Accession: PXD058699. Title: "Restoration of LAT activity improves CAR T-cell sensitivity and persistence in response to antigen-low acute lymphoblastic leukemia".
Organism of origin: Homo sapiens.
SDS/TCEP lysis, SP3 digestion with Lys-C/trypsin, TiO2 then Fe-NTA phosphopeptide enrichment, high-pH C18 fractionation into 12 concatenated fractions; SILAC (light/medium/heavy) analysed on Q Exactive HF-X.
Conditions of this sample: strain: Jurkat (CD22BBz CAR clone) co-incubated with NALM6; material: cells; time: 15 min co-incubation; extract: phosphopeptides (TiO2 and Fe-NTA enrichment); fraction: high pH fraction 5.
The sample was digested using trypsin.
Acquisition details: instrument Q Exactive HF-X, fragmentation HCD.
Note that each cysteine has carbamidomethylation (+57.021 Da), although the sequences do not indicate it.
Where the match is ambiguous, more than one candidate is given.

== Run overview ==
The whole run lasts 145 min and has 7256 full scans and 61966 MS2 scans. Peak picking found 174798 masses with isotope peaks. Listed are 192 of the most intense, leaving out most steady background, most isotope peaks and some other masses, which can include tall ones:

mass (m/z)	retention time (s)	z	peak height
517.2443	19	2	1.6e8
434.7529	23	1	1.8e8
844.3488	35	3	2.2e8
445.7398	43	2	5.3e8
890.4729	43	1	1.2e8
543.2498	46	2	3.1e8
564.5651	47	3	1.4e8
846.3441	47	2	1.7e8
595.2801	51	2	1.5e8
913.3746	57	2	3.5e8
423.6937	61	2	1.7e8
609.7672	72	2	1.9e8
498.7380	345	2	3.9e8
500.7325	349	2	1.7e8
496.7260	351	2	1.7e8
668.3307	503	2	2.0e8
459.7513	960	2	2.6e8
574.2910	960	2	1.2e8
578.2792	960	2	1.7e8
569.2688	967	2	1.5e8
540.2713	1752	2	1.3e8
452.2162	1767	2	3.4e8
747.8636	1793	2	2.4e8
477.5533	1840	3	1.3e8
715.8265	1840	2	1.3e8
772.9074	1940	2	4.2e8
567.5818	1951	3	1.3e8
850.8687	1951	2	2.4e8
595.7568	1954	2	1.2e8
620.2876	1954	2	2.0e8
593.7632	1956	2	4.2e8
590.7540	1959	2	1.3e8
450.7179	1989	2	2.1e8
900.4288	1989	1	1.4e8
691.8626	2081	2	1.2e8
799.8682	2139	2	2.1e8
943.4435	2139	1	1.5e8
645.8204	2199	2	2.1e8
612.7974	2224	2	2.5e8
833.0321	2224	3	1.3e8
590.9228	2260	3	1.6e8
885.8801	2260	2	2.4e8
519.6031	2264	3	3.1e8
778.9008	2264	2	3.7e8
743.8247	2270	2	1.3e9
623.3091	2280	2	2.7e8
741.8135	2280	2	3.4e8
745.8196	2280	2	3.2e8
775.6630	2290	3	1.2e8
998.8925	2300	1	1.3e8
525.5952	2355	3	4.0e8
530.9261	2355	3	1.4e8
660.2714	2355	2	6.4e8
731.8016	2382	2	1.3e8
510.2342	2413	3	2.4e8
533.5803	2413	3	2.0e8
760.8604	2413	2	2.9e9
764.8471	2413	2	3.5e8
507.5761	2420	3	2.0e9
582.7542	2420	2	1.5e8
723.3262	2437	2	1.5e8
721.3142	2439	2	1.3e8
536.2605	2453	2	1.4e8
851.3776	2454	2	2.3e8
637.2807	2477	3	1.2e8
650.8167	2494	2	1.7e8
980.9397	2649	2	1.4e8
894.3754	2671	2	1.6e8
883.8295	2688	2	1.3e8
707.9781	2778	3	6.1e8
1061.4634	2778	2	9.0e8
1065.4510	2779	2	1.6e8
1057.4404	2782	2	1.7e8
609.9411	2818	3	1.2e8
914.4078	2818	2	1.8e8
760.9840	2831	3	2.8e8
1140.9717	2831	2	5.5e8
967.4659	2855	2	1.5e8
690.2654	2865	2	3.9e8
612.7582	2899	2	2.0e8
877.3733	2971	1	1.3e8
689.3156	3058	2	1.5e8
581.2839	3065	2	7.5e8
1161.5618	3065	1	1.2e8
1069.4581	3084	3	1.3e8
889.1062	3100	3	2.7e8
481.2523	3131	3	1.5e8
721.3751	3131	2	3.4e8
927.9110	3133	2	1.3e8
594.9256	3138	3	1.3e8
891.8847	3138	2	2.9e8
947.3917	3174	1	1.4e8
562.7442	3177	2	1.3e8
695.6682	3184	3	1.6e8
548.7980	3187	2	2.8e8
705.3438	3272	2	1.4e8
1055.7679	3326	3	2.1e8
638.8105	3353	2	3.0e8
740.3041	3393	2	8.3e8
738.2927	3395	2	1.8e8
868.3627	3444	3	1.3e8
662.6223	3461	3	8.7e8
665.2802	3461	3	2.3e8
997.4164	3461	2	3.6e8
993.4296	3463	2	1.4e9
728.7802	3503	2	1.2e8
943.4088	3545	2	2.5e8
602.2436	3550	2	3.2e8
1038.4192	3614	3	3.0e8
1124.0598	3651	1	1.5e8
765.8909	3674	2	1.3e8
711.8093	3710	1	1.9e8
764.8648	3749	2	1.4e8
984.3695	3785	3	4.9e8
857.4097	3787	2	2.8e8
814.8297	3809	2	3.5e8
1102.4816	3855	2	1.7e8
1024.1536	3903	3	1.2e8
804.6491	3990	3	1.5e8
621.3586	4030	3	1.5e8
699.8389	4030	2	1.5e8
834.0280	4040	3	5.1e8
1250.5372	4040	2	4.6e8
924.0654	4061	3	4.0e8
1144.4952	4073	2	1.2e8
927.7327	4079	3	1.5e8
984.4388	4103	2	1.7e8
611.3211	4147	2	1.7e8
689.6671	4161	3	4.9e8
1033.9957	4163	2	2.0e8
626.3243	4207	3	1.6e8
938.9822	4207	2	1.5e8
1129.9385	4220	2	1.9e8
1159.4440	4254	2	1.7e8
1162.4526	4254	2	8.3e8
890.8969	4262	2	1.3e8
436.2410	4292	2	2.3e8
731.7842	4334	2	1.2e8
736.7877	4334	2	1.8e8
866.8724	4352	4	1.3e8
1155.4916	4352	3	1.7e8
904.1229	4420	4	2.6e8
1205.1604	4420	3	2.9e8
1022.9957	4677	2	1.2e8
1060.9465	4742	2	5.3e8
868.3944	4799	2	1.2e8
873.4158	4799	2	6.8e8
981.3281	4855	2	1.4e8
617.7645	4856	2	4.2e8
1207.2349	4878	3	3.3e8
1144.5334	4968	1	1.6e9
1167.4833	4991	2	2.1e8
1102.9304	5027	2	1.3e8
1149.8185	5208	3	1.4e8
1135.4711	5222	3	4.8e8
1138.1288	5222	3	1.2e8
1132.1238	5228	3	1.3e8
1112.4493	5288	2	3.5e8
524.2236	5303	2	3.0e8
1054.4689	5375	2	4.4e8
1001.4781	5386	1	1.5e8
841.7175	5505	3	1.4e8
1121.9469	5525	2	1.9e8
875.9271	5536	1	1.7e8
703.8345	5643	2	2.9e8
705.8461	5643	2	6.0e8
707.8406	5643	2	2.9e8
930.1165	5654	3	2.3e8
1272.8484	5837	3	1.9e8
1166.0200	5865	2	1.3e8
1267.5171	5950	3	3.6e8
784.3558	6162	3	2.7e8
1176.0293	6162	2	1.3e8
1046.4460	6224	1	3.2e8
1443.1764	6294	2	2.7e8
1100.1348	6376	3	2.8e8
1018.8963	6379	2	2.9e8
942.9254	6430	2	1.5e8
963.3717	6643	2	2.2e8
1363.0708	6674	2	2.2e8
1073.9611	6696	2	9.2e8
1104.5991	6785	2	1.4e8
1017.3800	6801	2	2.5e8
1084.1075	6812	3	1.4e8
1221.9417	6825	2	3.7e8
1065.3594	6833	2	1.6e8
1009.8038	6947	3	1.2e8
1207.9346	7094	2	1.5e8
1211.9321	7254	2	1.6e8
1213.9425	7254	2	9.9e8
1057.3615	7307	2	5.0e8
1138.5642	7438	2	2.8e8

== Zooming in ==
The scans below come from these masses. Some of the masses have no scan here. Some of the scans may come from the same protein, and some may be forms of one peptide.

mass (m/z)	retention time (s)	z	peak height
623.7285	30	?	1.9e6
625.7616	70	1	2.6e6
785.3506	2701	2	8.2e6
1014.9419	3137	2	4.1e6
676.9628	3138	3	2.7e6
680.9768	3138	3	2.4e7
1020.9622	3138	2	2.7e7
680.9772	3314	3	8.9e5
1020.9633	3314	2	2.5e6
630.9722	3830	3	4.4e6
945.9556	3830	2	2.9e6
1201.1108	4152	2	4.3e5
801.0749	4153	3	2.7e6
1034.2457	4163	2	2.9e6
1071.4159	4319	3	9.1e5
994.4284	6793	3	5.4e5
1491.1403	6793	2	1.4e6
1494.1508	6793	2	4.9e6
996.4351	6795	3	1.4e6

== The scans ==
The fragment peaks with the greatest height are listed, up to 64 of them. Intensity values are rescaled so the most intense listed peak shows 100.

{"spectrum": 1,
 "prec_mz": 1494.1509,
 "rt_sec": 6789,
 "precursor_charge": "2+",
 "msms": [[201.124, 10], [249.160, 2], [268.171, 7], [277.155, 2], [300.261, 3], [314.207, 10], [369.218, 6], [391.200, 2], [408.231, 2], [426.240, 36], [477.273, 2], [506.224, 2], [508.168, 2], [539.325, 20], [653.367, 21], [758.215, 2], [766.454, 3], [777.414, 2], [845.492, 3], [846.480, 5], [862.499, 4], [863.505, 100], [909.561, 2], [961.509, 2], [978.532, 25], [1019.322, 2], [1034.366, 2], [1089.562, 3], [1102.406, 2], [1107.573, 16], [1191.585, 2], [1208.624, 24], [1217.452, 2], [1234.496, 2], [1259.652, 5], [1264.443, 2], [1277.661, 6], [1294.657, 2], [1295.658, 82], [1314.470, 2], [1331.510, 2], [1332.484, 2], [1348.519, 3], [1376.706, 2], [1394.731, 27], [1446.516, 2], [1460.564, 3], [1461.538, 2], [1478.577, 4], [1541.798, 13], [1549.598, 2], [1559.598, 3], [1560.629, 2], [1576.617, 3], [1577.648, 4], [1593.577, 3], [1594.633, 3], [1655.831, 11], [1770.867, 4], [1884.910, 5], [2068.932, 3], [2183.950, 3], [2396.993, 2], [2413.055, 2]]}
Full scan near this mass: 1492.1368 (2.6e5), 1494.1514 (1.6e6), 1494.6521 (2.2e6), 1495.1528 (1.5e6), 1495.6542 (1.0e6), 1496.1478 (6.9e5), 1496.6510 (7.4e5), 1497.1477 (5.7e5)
Explained peaks: [(201.124, "b2"), (249.160, "int(LY-CO)"), (268.171, "y2"), (277.155, "int(LY)"), (314.207, "b3"), (369.218, "y3"), (391.200, "int(LYN)"), (408.231, "y4-H2O"), (426.240, "y4"), (477.273, "b4"), (506.224, "int(LYND)"), (508.168, "int(YNDD)"), (539.325, "y5"), (653.367, "y6"), (766.454, "y7"), (845.492, "y8-H2O"), (846.480, "y8-NH3"), (863.505, "y8"), (961.509, "y9-NH3"), (978.532, "y9"), (1089.562, "y10-H2O"), (1107.573, "y10"), (1191.585, "y11-NH3"), (1208.624, "y11"), (1217.452, "b10"), (1234.496, "b11-H3PO4"), (1277.661, "y12-H2O"), (1295.658, "y12"), (1314.470, "b11-H2O"), (1348.519, "b12-H3PO4"), (1376.706, "y13-H2O"), (1394.731, "y13"), (1446.516, "b12"), (1541.798, "y14"), (1593.577, "b13"), (1655.831, "y15"), (1770.867, "y16"), (1884.910, "y17"), (2068.932, "y19-H3PO4"), (2396.993, "y21"), (2413.055, "y22-H3PO4")]
Suggested sequence: TVLYNDDS[+79.9663]DNDNFVSTEDPLNLGTSR[+6.0201]
Probability: 99%
Also possible: none
Protein: Bromodomain and WD repeat-containing protein 3 (BRWD3, Q6RI45)

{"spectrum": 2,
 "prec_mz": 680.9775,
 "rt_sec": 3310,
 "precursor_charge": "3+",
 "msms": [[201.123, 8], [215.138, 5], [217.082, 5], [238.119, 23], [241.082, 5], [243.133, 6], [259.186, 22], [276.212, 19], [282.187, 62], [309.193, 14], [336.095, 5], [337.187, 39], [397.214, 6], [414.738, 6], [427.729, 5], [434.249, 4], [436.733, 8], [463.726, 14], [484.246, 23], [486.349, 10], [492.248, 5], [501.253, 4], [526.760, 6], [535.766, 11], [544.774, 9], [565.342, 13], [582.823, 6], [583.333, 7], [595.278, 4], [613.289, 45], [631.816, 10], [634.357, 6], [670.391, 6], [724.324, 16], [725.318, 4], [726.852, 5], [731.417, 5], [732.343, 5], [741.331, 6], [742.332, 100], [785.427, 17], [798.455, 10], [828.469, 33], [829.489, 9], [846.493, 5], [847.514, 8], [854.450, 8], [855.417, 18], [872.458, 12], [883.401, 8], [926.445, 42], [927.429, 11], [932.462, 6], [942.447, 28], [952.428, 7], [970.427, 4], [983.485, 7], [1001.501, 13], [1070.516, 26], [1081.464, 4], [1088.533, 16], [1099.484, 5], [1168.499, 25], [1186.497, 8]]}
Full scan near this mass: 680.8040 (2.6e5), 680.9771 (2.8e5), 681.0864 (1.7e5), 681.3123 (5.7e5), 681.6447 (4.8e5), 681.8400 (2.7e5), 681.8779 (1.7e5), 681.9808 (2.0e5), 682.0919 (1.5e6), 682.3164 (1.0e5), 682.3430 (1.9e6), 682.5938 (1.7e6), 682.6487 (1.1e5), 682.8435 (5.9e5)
Explained peaks: [(201.123, "int(SI)"), (215.138, "int(IE-CO)"), (217.082, "int(SE)"), (243.133, "int(IE)"), (259.186, "b2-NH3"), (276.212, "b2"), (282.187, "y2"), (397.214, "y3"), (436.733, "b8-H3PO4^2+"), (484.246, "y4"), (486.349, "b4"), (501.253, "b9-H3PO4^2+"), (544.774, "b10-H3PO4^2+"), (595.278, "y5-H2O"), (613.289, "y5"), (670.391, "b6-H3PO4"), (724.324, "y6-H2O"), (742.332, "y6"), (785.427, "b7-H3PO4"), (855.417, "y7"), (872.458, "b8-H3PO4"), (883.401, "b7"), (942.447, "y8"), (952.428, "b8-H2O"), (970.427, "b8"), (1001.501, "b9-H3PO4"), (1081.464, "b9-H2O"), (1088.533, "b10-H3PO4"), (1099.484, "b9"), (1168.499, "b10-H2O"), (1186.497, "b10")]
Suggested sequence: LR[+6.0201]PIS[+79.9663]DDSESIEESDTR[+6.0201]
Probability: 99%
Also possible: none
Protein: Centromere protein U (CENPU, Q71F23)

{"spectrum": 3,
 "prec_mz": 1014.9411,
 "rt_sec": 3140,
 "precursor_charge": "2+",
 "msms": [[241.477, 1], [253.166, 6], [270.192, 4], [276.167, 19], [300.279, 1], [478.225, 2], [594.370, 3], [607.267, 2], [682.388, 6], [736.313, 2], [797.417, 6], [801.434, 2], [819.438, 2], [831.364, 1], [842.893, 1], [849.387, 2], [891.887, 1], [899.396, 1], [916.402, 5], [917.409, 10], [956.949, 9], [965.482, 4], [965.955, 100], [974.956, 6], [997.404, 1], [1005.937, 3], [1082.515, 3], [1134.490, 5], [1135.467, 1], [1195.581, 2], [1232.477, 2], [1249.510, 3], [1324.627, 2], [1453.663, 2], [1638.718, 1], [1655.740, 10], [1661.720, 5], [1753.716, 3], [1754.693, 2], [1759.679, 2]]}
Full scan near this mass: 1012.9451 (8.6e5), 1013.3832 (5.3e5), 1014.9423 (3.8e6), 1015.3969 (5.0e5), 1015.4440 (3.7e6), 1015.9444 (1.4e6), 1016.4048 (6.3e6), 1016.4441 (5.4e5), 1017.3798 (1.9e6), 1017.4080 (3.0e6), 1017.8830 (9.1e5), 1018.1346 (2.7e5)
Explained peaks: [(253.166, "b2-NH3"), (270.192, "b2"), (276.167, "y2"), (478.225, "y4"), (607.267, "y5"), (682.388, "b6"), (736.313, "y6"), (797.417, "b7"), (831.364, "y15-H3PO4^2+"), (849.387, "y7"), (965.955, "precursor-H3PO4^2+"), (1005.937, "precursor-H2O^2+"), (1082.515, "b10-H3PO4"), (1134.490, "y10-H3PO4"), (1195.581, "b11-H3PO4"), (1232.477, "y10"), (1249.510, "y11-H3PO4"), (1324.627, "b12-H3PO4"), (1453.663, "b13-H3PO4"), (1655.740, "b15-H3PO4"), (1661.720, "y15-H3PO4"), (1753.716, "b15"), (1759.679, "y15")]
Suggested sequence: LRPISDDSES[+79.9663]IEESDTR
Probability: 55%
Also possible: LRPISDDS[+79.9663]ESIEESDTR, probability 40%
These differ only in where the modification sits.
Protein: Centromere protein U (CENPU, Q71F23)

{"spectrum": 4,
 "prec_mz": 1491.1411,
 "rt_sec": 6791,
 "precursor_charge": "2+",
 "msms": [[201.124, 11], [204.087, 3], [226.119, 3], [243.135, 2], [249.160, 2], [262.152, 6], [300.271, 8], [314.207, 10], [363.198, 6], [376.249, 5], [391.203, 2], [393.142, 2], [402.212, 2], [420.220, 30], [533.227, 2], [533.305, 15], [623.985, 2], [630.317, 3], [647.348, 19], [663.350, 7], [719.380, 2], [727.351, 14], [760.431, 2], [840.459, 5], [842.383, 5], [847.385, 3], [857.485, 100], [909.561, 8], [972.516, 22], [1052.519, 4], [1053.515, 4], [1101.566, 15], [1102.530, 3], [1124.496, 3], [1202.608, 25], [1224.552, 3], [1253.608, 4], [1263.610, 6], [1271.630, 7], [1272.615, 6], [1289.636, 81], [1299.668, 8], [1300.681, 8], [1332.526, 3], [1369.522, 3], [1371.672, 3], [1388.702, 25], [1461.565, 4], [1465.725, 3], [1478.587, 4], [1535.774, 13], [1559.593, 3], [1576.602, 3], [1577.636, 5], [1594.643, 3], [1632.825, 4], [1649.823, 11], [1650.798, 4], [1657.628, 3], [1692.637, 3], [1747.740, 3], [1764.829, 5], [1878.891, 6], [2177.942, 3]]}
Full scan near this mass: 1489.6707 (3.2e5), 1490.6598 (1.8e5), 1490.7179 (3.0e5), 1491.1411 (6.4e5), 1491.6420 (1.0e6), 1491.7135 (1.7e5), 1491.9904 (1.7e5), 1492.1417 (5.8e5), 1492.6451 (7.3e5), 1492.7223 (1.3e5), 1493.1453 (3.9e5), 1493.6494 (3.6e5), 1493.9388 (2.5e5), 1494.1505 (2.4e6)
Relative to scan 1, the neutral mass is about 6.02 Da lighter. The peaks in common include scan 1's b2 and b3. Moved by the same mass: scan 1's y2 to 262.152, y3 to 363.198, y4 to 420.220, y5 to 533.305, y6 to 647.348.
Explained peaks: [(201.124, "b2"), (262.152, "y2"), (314.207, "b3"), (363.198, "y3"), (393.142, "int(YND)"), (402.212, "y4-H2O"), (420.220, "y4"), (533.305, "y5"), (630.317, "y6-NH3"), (647.348, "y6"), (760.431, "y7"), (840.459, "y8-NH3"), (857.485, "y8"), (972.516, "y9"), (1101.566, "y10"), (1202.608, "y11"), (1271.630, "y12-H2O"), (1272.615, "y12-NH3"), (1289.636, "y12"), (1371.672, "y13-NH3"), (1388.702, "y13"), (1535.774, "y14"), (1594.643, "b14-H3PO4"), (1649.823, "y15"), (1692.637, "b14"), (1764.829, "y16"), (1878.891, "y17"), (2177.942, "y20-H3PO4")]
Suggested sequence: TVLYNDDS[+79.9663]DNDNFVSTEDPLNLGTSR
Probability: 95%
Also possible: none
Protein: Bromodomain and WD repeat-containing protein 3 (BRWD3, Q6RI45)

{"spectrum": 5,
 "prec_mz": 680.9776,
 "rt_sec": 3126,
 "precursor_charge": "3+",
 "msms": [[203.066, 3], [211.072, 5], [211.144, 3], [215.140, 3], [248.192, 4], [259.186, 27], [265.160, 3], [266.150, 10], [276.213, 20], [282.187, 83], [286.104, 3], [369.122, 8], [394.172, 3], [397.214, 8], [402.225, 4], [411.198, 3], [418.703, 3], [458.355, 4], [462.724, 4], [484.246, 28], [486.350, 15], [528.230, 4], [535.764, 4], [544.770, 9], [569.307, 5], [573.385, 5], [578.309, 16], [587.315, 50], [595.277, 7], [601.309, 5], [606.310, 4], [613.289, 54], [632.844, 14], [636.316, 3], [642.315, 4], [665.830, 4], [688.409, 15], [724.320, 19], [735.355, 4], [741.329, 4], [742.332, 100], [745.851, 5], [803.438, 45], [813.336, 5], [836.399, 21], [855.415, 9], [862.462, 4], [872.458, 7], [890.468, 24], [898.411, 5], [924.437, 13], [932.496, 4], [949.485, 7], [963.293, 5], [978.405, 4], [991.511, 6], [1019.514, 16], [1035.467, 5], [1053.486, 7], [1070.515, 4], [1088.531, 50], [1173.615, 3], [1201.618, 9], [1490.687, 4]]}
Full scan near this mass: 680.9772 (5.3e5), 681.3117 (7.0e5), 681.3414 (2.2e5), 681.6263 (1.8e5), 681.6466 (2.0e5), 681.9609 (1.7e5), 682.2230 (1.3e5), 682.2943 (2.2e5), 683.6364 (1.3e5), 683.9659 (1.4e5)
The same precursor as scan 2, but 3 min earlier. A modification may sit on another residue here, which would move the fragments between the two sites. Shared peaks include scan 2's b2, b4, y2, y3, y4, y5, y6 and y7.
Explained peaks: [(203.066, "int(SD)"), (211.144, "int(PI)"), (259.186, "b2-NH3"), (265.160, "y2-NH3"), (276.213, "b2"), (282.187, "y2"), (397.214, "y3"), (402.225, "b7^2+"), (458.355, "a4"), (462.724, "y8-H3PO4^2+"), (484.246, "y4"), (486.350, "b4"), (528.230, "int(PISDD)"), (544.770, "b10-H3PO4^2+"), (573.385, "b5"), (595.277, "y5-H2O"), (601.309, "b11-H3PO4^2+"), (613.289, "y5"), (665.830, "b12-H3PO4^2+"), (688.409, "b6"), (724.320, "y6-H2O"), (742.332, "y6"), (803.438, "b7"), (855.415, "y7"), (872.458, "b8-H2O"), (890.468, "b8"), (924.437, "y8-H3PO4"), (991.511, "a9"), (1019.514, "b9"), (1053.486, "y9-H3PO4"), (1088.531, "b10-H3PO4"), (1201.618, "b11-H3PO4")]
Suggested sequence: LR[+6.0201]PISDDSES[+79.9663]IEESDTR[+6.0201]
Probability: 99%
Also possible: none
Protein: Centromere protein U (CENPU, Q71F23)

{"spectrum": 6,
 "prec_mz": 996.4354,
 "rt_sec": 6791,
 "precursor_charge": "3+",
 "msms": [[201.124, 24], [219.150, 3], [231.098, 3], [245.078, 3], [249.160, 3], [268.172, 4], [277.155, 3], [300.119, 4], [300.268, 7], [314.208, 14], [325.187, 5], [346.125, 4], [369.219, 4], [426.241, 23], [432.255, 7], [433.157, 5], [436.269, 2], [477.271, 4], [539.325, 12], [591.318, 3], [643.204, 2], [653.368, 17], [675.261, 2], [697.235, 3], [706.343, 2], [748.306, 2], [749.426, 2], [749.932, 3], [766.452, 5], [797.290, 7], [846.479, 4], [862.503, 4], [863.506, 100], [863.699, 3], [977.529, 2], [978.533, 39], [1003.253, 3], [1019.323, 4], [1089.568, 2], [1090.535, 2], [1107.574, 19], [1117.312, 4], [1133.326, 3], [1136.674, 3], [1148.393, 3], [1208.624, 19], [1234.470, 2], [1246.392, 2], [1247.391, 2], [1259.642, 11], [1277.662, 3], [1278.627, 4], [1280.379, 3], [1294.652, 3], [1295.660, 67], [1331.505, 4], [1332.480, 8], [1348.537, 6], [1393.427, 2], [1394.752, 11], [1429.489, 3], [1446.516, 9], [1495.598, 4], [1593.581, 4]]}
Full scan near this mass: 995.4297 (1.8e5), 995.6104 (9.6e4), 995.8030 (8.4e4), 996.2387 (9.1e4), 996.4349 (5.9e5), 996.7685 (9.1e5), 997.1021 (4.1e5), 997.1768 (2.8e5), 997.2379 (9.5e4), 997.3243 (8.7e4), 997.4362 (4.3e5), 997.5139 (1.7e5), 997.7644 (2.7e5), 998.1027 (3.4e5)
Same neutral mass as scan 1, in a different charge state and at about the same time. Recurring here: scan 1's y5, y6, y7, y8, y9, y10, y11 and y12.
Explained peaks: [(201.124, "b2"), (231.098, "int(TE)"), (245.078, "int(ED)"), (249.160, "int(LY-CO)"), (268.172, "y2"), (277.155, "int(LY)"), (314.208, "b3"), (325.187, "int(PLN)"), (346.125, "int(TED)"), (369.219, "y3"), (426.241, "y4"), (432.255, "y8^2+"), (433.157, "int(STED)"), (477.271, "b4"), (539.325, "y5"), (591.318, "b5"), (653.368, "y6"), (706.343, "b6"), (749.426, "y7-NH3"), (766.452, "y7"), (846.479, "y8-NH3"), (863.506, "y8"), (978.533, "y9"), (1089.568, "y10-H2O"), (1107.574, "y10"), (1208.624, "y11"), (1278.627, "y12-NH3"), (1295.660, "y12"), (1348.537, "b12-H3PO4"), (1429.489, "b12-NH3"), (1446.516, "b12"), (1495.598, "b13-H3PO4"), (1593.581, "b13")]
Suggested sequence: TVLYNDDS[+79.9663]DNDNFVSTEDPLNLGTSR[+6.0201]
Probability: 99%
Also possible: none
Protein: Bromodomain and WD repeat-containing protein 3 (BRWD3, Q6RI45)

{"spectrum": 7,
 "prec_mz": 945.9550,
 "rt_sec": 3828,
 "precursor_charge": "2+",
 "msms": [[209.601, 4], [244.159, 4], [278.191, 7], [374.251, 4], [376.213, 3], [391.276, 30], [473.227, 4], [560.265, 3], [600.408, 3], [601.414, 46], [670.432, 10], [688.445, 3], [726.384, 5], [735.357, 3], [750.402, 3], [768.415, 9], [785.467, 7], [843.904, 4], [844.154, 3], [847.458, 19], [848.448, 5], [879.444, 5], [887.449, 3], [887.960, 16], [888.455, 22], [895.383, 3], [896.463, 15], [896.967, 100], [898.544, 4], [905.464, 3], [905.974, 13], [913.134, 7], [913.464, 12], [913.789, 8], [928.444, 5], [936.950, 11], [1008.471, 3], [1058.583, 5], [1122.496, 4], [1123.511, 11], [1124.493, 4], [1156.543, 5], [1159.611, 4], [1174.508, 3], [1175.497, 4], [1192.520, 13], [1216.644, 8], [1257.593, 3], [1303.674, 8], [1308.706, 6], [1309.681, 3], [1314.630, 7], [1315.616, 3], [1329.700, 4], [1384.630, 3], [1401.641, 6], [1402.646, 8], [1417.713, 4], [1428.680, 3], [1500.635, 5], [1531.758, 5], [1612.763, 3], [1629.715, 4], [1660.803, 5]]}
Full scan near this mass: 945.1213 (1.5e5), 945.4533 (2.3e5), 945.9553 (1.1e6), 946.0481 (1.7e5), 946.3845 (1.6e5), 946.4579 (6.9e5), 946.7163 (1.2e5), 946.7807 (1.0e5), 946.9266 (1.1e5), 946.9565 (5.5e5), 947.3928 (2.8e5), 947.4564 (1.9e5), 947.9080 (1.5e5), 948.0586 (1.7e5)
Explained peaks: [(244.159, "b2-H2O"), (374.251, "y3-NH3"), (376.213, "b3"), (391.276, "y3"), (473.227, "b4-NH3"), (560.265, "b5-NH3"), (601.414, "y5"), (670.432, "y6-H3PO4"), (735.357, "b7"), (750.402, "y6-H2O"), (768.415, "y6"), (785.467, "y7-H3PO4"), (895.383, "b8"), (896.967, "precursor-H3PO4^2+"), (898.544, "y8-H3PO4"), (936.950, "precursor-H2O^2+"), (1008.471, "b9"), (1058.583, "y9-H3PO4"), (1123.511, "b10"), (1156.543, "y9"), (1159.611, "y10-H3PO4"), (1192.520, "b11-H3PO4"), (1216.644, "y11-H3PO4"), (1257.593, "y10"), (1303.674, "y12-H3PO4"), (1314.630, "y11"), (1384.630, "y12-NH3"), (1401.641, "y12"), (1402.646, "b13-H3PO4"), (1417.713, "y13-H3PO4"), (1500.635, "b13"), (1531.758, "y14-H3PO4"), (1612.763, "b15-H3PO4"), (1629.715, "y14"), (1660.803, "y15-H3PO4")]
Suggested sequence: K[+4.0251]ENNSGTCLDS[+79.9663]PLPLR[+6.0201]
Probability: 99%
Also possible: none
Protein: Flap endonuclease GEN homolog 1 (GEN1, Q17RS7)

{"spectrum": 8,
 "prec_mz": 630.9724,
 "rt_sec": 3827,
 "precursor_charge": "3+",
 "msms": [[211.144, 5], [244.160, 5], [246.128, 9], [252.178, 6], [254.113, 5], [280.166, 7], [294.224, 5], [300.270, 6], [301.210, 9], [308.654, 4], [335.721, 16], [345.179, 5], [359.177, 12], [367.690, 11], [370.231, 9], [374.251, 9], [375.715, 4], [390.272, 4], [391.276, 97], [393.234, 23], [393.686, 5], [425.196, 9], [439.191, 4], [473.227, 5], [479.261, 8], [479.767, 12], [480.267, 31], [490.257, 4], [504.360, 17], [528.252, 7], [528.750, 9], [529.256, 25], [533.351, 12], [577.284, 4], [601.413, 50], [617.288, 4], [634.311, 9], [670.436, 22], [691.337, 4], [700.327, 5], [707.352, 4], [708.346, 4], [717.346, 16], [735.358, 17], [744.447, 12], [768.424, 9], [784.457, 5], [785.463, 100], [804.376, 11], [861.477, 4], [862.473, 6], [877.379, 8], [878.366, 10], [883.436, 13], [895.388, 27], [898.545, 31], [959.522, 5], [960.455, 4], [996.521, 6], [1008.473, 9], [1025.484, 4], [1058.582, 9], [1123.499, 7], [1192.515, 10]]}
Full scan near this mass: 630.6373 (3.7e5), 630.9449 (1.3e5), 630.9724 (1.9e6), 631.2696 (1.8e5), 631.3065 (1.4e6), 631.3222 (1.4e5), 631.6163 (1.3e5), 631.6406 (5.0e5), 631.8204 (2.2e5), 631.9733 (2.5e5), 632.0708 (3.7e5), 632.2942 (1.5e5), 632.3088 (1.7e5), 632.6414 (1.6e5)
Same neutral mass as scan 7, at another charge and at about the same time. Shared peaks include scan 7's b7, b8, b9, b10, y3 and y5.
Explained peaks: [(211.144, "int(PL)"), (244.160, "b2-H2O"), (294.224, "y2"), (301.210, "y5^2+"), (308.654, "b6-H2O^2+"), (335.721, "y6-H3PO4^2+"), (359.177, "b7-H2O^2+"), (374.251, "y3-NH3"), (391.276, "y3"), (393.234, "y7-H3PO4^2+"), (439.191, "b8-H2O^2+"), (473.227, "b4-NH3"), (490.257, "b4"), (504.360, "y4"), (577.284, "b5"), (601.413, "y5"), (617.288, "b6-NH3"), (634.311, "b6"), (670.436, "y6-H3PO4"), (717.346, "b7-H2O"), (735.358, "b7"), (785.463, "y7-H3PO4"), (877.379, "b8-H2O"), (878.366, "b8-NH3"), (883.436, "y7"), (895.388, "b8"), (898.545, "y8-H3PO4"), (996.521, "y8"), (1008.473, "b9"), (1058.582, "y9-H3PO4"), (1123.499, "b10"), (1192.515, "b11-H3PO4")]
Suggested sequence: K[+4.0251]ENNSGTCLDS[+79.9663]PLPLR[+6.0201]
Probability: 99%
Also possible: none
Protein: Flap endonuclease GEN homolog 1 (GEN1, Q17RS7)

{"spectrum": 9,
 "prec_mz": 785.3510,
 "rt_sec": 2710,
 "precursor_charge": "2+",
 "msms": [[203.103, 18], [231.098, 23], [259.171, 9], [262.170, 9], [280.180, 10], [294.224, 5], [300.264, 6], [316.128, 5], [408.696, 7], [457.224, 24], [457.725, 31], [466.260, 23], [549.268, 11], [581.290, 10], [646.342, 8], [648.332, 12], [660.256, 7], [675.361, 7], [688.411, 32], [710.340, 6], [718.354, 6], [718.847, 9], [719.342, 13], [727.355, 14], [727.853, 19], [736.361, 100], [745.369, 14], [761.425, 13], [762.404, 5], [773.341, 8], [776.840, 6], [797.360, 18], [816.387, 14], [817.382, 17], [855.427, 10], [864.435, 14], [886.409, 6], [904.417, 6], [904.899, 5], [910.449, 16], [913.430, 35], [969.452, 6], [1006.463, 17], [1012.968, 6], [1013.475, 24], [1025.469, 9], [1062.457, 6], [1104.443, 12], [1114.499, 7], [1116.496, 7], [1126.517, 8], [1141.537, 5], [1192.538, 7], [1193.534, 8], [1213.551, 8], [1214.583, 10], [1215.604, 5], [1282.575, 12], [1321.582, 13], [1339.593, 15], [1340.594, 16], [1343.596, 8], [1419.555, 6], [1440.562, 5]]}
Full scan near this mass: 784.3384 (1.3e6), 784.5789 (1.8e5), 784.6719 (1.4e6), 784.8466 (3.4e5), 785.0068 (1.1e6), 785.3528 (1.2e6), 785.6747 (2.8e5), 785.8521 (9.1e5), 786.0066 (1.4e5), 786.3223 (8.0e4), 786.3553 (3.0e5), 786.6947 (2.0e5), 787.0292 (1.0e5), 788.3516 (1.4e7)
Explained peaks: [(259.171, "b3-H3PO4"), (262.170, "y2-H2O"), (280.180, "y2"), (316.128, "int(WE)"), (466.260, "y3"), (581.290, "y4"), (660.256, "b6"), (675.361, "b7-H3PO4"), (710.340, "y5"), (736.361, "precursor-H3PO4^2+"), (762.404, "b8-H3PO4"), (773.341, "b7"), (776.840, "precursor-NH3^2+"), (797.360, "y6"), (910.449, "y7"), (1006.463, "b10-H3PO4"), (1025.469, "y8"), (1104.443, "b10"), (1126.517, "y9"), (1192.538, "b11-H3PO4"), (1193.534, "b11-H3PO4 13C"), (1213.551, "y10"), (1282.575, "y11-H3PO4"), (1321.582, "b12-H3PO4"), (1339.593, "y12-H3PO4"), (1340.594, "y12-H3PO4 13C"), (1419.555, "b12")]
Suggested sequence: K[+4.0251]GS[+79.9663]STDISEDWEK[+4.0251]
Probability: 90%
Also possible: K[+4.0251]GSS[+79.9663]TDISEDWEK[+4.0251], probability 5%
These differ only in where the modification sits.
Protein: BSD domain-containing protein 1 (BSDC1, Q9NW68)

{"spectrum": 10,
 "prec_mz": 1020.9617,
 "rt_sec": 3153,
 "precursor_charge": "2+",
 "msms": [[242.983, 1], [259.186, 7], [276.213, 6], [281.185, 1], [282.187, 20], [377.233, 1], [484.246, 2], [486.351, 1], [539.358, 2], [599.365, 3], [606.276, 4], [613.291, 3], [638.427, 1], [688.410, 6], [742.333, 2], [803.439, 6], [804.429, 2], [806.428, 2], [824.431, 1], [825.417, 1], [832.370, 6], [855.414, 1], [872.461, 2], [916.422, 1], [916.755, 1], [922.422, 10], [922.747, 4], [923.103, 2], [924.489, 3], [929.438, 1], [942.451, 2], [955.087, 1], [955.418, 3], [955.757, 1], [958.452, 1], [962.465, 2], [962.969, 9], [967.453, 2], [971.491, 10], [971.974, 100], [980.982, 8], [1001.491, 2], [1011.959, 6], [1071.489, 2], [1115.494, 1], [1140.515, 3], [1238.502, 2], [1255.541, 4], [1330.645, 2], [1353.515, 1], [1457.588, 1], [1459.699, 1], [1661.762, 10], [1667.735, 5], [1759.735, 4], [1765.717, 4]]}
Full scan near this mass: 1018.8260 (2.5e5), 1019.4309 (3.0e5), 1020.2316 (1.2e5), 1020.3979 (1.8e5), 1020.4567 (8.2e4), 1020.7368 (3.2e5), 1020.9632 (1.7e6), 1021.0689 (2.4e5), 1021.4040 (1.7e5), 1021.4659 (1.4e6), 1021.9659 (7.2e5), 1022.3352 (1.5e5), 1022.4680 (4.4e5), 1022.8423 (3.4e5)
Same neutral mass as scan 2, at another charge, but 3 min earlier. A modification may sit on another residue here, which would move the fragments between the two sites. Shared peaks include that scan's b2, b4, y2, y4, y5, y6, y7 and y8.
Explained peaks: [(259.186, "b2-NH3"), (276.213, "b2"), (282.187, "y2"), (484.246, "y4"), (486.351, "b4"), (613.291, "y5"), (688.410, "b6"), (742.333, "y6"), (803.439, "b7"), (855.414, "y7"), (872.461, "b8-H3PO4"), (942.451, "y8"), (955.418, "y16-H2O^2+"), (971.974, "precursor-H3PO4^2+"), (1001.491, "b9-H3PO4"), (1011.959, "precursor-H2O^2+"), (1071.489, "y9"), (1140.515, "y10-H3PO4"), (1238.502, "y10"), (1255.541, "y11-H3PO4"), (1330.645, "b12-H3PO4"), (1353.515, "y11"), (1457.588, "y13-H3PO4"), (1459.699, "b13-H3PO4"), (1661.762, "b15-H3PO4"), (1667.735, "y15-H3PO4"), (1759.735, "b15"), (1765.717, "y15")]
Suggested sequence: LR[+6.0201]PISDDS[+79.9663]ESIEESDTR[+6.0201]
Probability: 99%
Also possible: none
Protein: Centromere protein U (CENPU, Q71F23)

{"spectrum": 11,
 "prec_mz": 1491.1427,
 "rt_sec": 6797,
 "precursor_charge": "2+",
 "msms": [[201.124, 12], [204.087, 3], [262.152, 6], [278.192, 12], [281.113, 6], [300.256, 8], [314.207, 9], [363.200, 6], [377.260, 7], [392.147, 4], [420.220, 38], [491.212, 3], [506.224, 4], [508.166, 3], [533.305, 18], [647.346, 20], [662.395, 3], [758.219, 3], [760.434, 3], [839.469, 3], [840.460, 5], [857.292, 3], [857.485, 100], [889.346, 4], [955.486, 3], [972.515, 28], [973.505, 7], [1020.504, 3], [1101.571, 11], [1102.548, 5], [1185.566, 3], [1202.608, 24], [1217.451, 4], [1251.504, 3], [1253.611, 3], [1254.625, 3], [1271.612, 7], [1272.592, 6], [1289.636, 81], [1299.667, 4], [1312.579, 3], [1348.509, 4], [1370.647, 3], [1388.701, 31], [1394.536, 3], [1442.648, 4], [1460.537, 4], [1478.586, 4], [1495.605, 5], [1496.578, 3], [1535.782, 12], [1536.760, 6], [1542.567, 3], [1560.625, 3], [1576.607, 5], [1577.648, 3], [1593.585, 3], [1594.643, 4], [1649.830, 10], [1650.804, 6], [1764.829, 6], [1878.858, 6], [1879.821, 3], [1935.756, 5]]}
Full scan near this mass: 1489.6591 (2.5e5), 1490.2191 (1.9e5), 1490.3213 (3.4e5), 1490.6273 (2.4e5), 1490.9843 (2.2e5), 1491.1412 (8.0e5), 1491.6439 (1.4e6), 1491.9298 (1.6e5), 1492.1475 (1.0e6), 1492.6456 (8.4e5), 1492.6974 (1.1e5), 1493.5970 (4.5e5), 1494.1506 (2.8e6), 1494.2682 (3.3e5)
Same precursor as scan 4 and at about the same time. The peaks in common include that scan's y10, y11, y12, y13, y14, y15, y16 and y17.
Explained peaks: [(201.124, "b2"), (262.152, "y2"), (314.207, "b3"), (363.200, "y3"), (420.220, "y4"), (506.224, "int(LYND)"), (508.166, "int(YNDD)"), (533.305, "y5"), (647.346, "y6"), (760.434, "y7"), (839.469, "y8-H2O"), (840.460, "y8-NH3"), (857.485, "y8"), (955.486, "y9-NH3"), (972.515, "y9"), (1101.571, "y10"), (1185.566, "y11-NH3"), (1202.608, "y11"), (1217.451, "b10"), (1271.612, "y12-H2O"), (1272.592, "y12-NH3"), (1289.636, "y12"), (1388.701, "y13"), (1495.605, "b13-H3PO4"), (1535.782, "y14"), (1593.585, "b13"), (1649.830, "y15"), (1764.829, "y16"), (1878.858, "y17")]
Suggested sequence: TVLYNDDS[+79.9663]DNDNFVSTEDPLNLGTSR
Probability: 99%
Also possible: none
Protein: Bromodomain and WD repeat-containing protein 3 (BRWD3, Q6RI45)

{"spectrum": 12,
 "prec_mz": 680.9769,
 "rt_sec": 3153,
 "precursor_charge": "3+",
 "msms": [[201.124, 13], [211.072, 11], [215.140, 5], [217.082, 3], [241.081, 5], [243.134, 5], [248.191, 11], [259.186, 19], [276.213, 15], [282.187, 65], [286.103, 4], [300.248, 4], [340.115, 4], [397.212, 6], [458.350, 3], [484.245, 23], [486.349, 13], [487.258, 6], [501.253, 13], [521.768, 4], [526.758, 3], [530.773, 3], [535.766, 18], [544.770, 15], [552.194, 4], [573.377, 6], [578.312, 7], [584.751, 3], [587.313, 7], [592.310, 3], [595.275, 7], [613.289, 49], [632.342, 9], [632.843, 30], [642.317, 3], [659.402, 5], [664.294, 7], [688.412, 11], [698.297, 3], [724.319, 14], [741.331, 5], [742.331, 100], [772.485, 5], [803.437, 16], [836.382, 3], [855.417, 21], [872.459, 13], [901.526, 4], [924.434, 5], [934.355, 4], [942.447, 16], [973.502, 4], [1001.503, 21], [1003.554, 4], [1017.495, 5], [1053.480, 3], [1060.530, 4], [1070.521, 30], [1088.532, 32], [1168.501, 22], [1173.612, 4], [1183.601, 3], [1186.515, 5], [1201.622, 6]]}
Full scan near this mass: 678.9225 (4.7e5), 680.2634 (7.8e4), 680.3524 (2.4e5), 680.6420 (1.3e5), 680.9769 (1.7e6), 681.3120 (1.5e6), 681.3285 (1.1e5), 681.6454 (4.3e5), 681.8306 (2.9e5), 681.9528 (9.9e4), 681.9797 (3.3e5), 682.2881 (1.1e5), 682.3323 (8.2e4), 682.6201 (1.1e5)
The same neutral mass as scan 10, at another charge and at about the same time. The peaks in common include that scan's b6, b7, y2, y4, y5, y6, y7 and y8.
Explained peaks: [(201.124, "int(IS)"), (215.140, "int(IE-CO)"), (217.082, "int(ES)"), (243.134, "int(IE)"), (259.186, "b2-NH3"), (276.213, "b2"), (282.187, "y2"), (397.212, "y3"), (484.245, "y4"), (486.349, "b4"), (501.253, "b9-H3PO4^2+"), (544.770, "b10-H3PO4^2+"), (573.377, "b5"), (584.751, "b10-H2O^2+"), (595.275, "y5-H2O"), (613.289, "y5"), (688.412, "b6"), (724.319, "y6-H2O"), (742.331, "y6"), (803.437, "b7"), (855.417, "y7"), (872.459, "b8-H3PO4"), (924.434, "y8-H2O"), (942.447, "y8"), (1001.503, "b9-H3PO4"), (1053.480, "y9-H2O"), (1088.532, "b10-H3PO4"), (1168.501, "b10-H2O"), (1186.515, "b10"), (1201.622, "b11-H3PO4")]
Suggested sequence: LR[+6.0201]PISDDS[+79.9663]ESIEESDTR[+6.0201]
Probability: 99%
Also possible: none
Protein: Centromere protein U (CENPU, Q71F23)

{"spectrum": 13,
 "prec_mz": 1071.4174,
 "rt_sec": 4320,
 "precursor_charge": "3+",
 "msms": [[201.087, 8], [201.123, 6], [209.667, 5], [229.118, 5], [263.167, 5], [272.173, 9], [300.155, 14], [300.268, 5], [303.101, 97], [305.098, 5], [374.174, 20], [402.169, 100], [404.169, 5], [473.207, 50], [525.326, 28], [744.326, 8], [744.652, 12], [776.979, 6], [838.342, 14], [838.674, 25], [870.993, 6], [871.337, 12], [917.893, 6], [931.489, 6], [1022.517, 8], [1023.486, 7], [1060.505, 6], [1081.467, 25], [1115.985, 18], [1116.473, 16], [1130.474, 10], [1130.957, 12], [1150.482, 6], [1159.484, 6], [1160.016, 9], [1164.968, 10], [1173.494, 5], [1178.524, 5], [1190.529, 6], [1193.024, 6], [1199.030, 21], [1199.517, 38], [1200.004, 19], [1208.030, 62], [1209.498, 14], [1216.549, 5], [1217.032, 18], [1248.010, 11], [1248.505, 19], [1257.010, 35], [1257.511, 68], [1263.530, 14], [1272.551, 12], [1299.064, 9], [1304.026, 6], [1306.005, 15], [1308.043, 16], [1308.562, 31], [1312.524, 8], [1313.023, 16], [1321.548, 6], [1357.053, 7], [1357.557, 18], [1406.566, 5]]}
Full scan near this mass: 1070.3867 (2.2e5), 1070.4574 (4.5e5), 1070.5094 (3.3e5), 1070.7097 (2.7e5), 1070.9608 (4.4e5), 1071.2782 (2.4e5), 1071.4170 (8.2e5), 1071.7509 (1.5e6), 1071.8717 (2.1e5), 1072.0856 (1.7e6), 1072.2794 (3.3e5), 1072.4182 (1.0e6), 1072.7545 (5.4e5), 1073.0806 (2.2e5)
Explained peaks: [(201.087, "int(AE)"), (201.123, "int(EV-CO)"), (229.118, "int(EV)"), (263.167, "y4^2+"), (272.173, "y2"), (300.155, "int(EVA)"), (303.101, "b2"), (374.174, "a3"), (402.169, "b3"), (473.207, "b4"), (525.326, "y4"), (917.893, "y15-H3PO4^2+"), (931.489, "y8-H3PO4"), (1081.467, "y18-H3PO4^2+"), (1164.968, "y19-H3PO4^2+"), (1257.010, "y21-H3PO4^2+"), (1257.511, "y21-H3PO4^2+ 13C"), (1306.005, "y21^2+"), (1357.053, "y23-H3PO4^2+"), (1357.557, "y23-H3PO4^2+ 13C")]
Suggested sequence: [+42.0106]-MEVAEPSS[+79.9663]PTEEEEEEEEHS[+79.9663]AEPRPR
Probability: 85%
Also possible: none
Protein: BRISC and BRCA1-A complex member 1 (BABAM1, Q9NWV8)

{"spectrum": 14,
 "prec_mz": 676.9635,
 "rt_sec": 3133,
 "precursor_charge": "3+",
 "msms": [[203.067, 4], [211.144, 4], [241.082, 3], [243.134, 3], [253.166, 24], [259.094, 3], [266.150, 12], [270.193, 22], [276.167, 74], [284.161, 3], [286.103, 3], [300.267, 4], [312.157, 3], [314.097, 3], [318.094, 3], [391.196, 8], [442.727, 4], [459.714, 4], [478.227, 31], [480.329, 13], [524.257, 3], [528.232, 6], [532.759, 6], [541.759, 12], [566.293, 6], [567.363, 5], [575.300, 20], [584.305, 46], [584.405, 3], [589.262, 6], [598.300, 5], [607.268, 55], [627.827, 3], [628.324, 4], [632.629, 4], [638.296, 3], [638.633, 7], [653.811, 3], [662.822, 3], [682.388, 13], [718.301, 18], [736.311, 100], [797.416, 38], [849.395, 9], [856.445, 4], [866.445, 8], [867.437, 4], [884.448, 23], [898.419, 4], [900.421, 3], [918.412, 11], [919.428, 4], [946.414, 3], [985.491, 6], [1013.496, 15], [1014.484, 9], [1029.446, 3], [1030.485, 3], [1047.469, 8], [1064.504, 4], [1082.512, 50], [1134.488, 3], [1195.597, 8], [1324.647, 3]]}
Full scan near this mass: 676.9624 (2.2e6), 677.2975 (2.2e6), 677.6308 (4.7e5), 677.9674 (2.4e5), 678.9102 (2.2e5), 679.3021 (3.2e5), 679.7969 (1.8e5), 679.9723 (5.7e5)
Explained peaks: [(203.067, "int(SD)"), (211.144, "int(PI)"), (241.082, "int(EE-H2O)"), (243.134, "int(IE)"), (253.166, "b2-NH3"), (259.094, "int(EE)"), (270.193, "b2"), (276.167, "y2"), (318.094, "int(SDD)"), (391.196, "y3"), (442.727, "b8^2+"), (459.714, "y8-H3PO4^2+"), (478.227, "y4"), (480.329, "b4"), (528.232, "int(PISDD)"), (541.759, "b10-H3PO4^2+"), (567.363, "b5"), (589.262, "y5-H2O"), (598.300, "b11-H3PO4^2+"), (607.268, "y5"), (662.822, "b12-H3PO4^2+"), (682.388, "b6"), (718.301, "y6-H2O"), (736.311, "y6"), (797.416, "b7"), (849.395, "y7"), (866.445, "b8-H2O"), (884.448, "b8"), (918.412, "y8-H3PO4"), (985.491, "a9"), (1013.496, "b9"), (1047.469, "y9-H3PO4"), (1082.512, "b10-H3PO4"), (1134.488, "y10-H3PO4"), (1195.597, "b11-H3PO4"), (1324.647, "b12-H3PO4")]
Suggested sequence: LRPISDDSES[+79.9663]IEESDTR
Probability: 99%
Also possible: none
Protein: Centromere protein U (CENPU, Q71F23)

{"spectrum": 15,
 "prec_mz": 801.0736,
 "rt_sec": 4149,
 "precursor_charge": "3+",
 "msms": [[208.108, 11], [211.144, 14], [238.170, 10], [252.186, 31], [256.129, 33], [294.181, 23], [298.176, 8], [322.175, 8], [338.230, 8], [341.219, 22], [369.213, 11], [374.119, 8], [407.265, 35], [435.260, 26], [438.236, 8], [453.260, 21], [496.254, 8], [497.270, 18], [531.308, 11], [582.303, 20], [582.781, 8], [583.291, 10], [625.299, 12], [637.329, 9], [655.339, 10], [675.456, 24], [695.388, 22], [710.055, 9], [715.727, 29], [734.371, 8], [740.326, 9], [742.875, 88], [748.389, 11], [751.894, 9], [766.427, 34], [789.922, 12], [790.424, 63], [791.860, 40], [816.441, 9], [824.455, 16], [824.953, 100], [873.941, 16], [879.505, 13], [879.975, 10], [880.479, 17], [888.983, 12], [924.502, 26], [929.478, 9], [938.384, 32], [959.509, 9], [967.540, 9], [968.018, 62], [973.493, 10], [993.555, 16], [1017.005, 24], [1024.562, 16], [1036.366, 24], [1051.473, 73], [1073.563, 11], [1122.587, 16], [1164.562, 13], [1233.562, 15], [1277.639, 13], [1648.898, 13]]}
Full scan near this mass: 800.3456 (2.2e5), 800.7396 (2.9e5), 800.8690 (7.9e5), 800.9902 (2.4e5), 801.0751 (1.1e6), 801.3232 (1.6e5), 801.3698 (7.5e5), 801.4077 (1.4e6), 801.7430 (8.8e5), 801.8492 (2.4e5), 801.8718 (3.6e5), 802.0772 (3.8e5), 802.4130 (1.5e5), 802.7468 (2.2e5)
Explained peaks: [(211.144, "int(PL)"), (238.170, "y2"), (256.129, "b3"), (298.176, "int(PLS)"), (341.219, "a4"), (369.213, "b4"), (438.236, "b5-H2O"), (453.260, "y4"), (497.270, "int(PLSAQ)"), (582.303, "y5"), (637.329, "b7-H2O"), (655.339, "b7"), (695.388, "y6"), (748.389, "y20^3+"), (766.427, "y7"), (824.953, "y15-H3PO4^2+"), (873.941, "y15^2+"), (879.505, "y8"), (888.983, "y16-H3PO4^2+"), (924.502, "y17-H3PO4^2+"), (968.018, "y18-H3PO4^2+"), (973.493, "y17^2+"), (993.555, "y9"), (1017.005, "y18^2+"), (1024.562, "y19-H3PO4^2+"), (1122.587, "y10"), (1648.898, "y15-H3PO4")]
Suggested sequence: TGPLSAQPS[+79.9663]VEK[+4.0251]ENLAIESQSK[+4.0251]
Probability: 99%
Also possible: none
Protein: Centromere protein U (CENPU, Q71F23)

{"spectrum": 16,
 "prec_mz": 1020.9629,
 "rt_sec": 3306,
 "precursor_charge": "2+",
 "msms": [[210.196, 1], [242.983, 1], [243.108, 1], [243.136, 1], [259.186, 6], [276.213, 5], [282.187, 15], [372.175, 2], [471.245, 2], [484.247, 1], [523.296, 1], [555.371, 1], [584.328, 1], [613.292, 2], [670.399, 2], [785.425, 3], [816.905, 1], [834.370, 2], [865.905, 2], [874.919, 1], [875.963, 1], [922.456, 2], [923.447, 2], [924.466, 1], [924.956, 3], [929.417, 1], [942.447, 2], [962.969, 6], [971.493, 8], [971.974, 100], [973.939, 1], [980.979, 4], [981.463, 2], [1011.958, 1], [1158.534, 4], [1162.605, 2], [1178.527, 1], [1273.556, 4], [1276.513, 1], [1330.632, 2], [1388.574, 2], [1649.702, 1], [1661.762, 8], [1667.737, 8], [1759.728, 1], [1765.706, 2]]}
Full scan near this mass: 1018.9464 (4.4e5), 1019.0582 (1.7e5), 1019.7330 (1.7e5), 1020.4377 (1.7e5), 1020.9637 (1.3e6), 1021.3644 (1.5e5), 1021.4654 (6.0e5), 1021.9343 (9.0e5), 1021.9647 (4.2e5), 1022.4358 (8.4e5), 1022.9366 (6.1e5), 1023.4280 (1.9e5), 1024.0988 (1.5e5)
The same neutral mass as scan 5, at another charge, but 3 min later. A modification may sit on another residue here, which would move the fragments between the two sites. The peaks in common include scan 5's b2, y2, y4 and y5.
Explained peaks: [(243.136, "int(IE)"), (259.186, "b2-NH3"), (276.213, "b2"), (282.187, "y2"), (372.175, "int(IEE)"), (484.247, "y4"), (555.371, "b5-H3PO4"), (613.292, "y5"), (670.399, "b6-H3PO4"), (785.425, "b7-H3PO4"), (834.370, "y15-H3PO4^2+"), (942.447, "y8"), (971.974, "precursor-H3PO4^2+"), (1011.958, "precursor-H2O^2+"), (1158.534, "y10"), (1273.556, "y11"), (1330.632, "b12-H3PO4"), (1388.574, "y12"), (1661.762, "b15-H3PO4"), (1667.737, "y15-H3PO4"), (1759.728, "b15"), (1765.706, "y15")]
Suggested sequence: LR[+6.0201]PIS[+79.9663]DDSESIEESDTR[+6.0201]
Probability: 99%
Also possible: none
Protein: Centromere protein U (CENPU, Q71F23)

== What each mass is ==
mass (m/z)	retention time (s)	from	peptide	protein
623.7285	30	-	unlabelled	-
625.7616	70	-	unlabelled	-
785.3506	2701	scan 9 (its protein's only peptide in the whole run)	K[+4.0251]GS[+79.9663]STDISEDWEK[+4.0251] (site uncertain)	BSDC1 (rests on one peptide)
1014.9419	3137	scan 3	LRPISDDSES[+79.9663]IEESDTR (site uncertain)	CENPU
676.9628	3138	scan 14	LRPISDDSES[+79.9663]IEESDTR	CENPU
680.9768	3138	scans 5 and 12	LR[+6.0201]PISDDSES[+79.9663]IEESDTR[+6.0201]	CENPU
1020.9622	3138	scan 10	LR[+6.0201]PISDDS[+79.9663]ESIEESDTR[+6.0201]	CENPU
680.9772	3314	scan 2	LR[+6.0201]PIS[+79.9663]DDSESIEESDTR[+6.0201]	CENPU
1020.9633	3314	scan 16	LR[+6.0201]PIS[+79.9663]DDSESIEESDTR[+6.0201]	CENPU
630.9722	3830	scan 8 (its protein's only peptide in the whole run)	K[+4.0251]ENNSGTCLDS[+79.9663]PLPLR[+6.0201]	GEN1 (rests on one peptide)
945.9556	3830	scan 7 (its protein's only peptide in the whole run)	K[+4.0251]ENNSGTCLDS[+79.9663]PLPLR[+6.0201]	GEN1 (rests on one peptide)
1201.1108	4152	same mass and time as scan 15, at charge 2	TGPLSAQPS[+79.9663]VEK[+4.0251]ENLAIESQSK[+4.0251]	CENPU
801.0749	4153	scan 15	TGPLSAQPS[+79.9663]VEK[+4.0251]ENLAIESQSK[+4.0251]	CENPU
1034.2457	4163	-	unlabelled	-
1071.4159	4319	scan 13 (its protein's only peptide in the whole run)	[+42.0106]-MEVAEPSS[+79.9663]PTEEEEEEEEHS[+79.9663]AEPRPR	BABAM1 (rests on one peptide)
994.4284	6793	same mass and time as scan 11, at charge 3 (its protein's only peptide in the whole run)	TVLYNDDS[+79.9663]DNDNFVSTEDPLNLGTSR	BRWD3 (rests on one peptide)
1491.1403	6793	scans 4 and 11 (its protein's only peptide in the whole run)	TVLYNDDS[+79.9663]DNDNFVSTEDPLNLGTSR	BRWD3 (rests on one peptide)
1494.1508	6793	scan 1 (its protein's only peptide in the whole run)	TVLYNDDS[+79.9663]DNDNFVSTEDPLNLGTSR[+6.0201]	BRWD3 (rests on one peptide)
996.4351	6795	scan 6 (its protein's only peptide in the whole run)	TVLYNDDS[+79.9663]DNDNFVSTEDPLNLGTSR[+6.0201]	BRWD3 (rests on one peptide)

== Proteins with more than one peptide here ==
- Scans 2, 3, 5, 10, 12, 14, 15 and 16: 2 peptides of Centromere protein U (CENPU, Q71F23). These scans cover residues 132-148 and 186-207 of its 418 residues.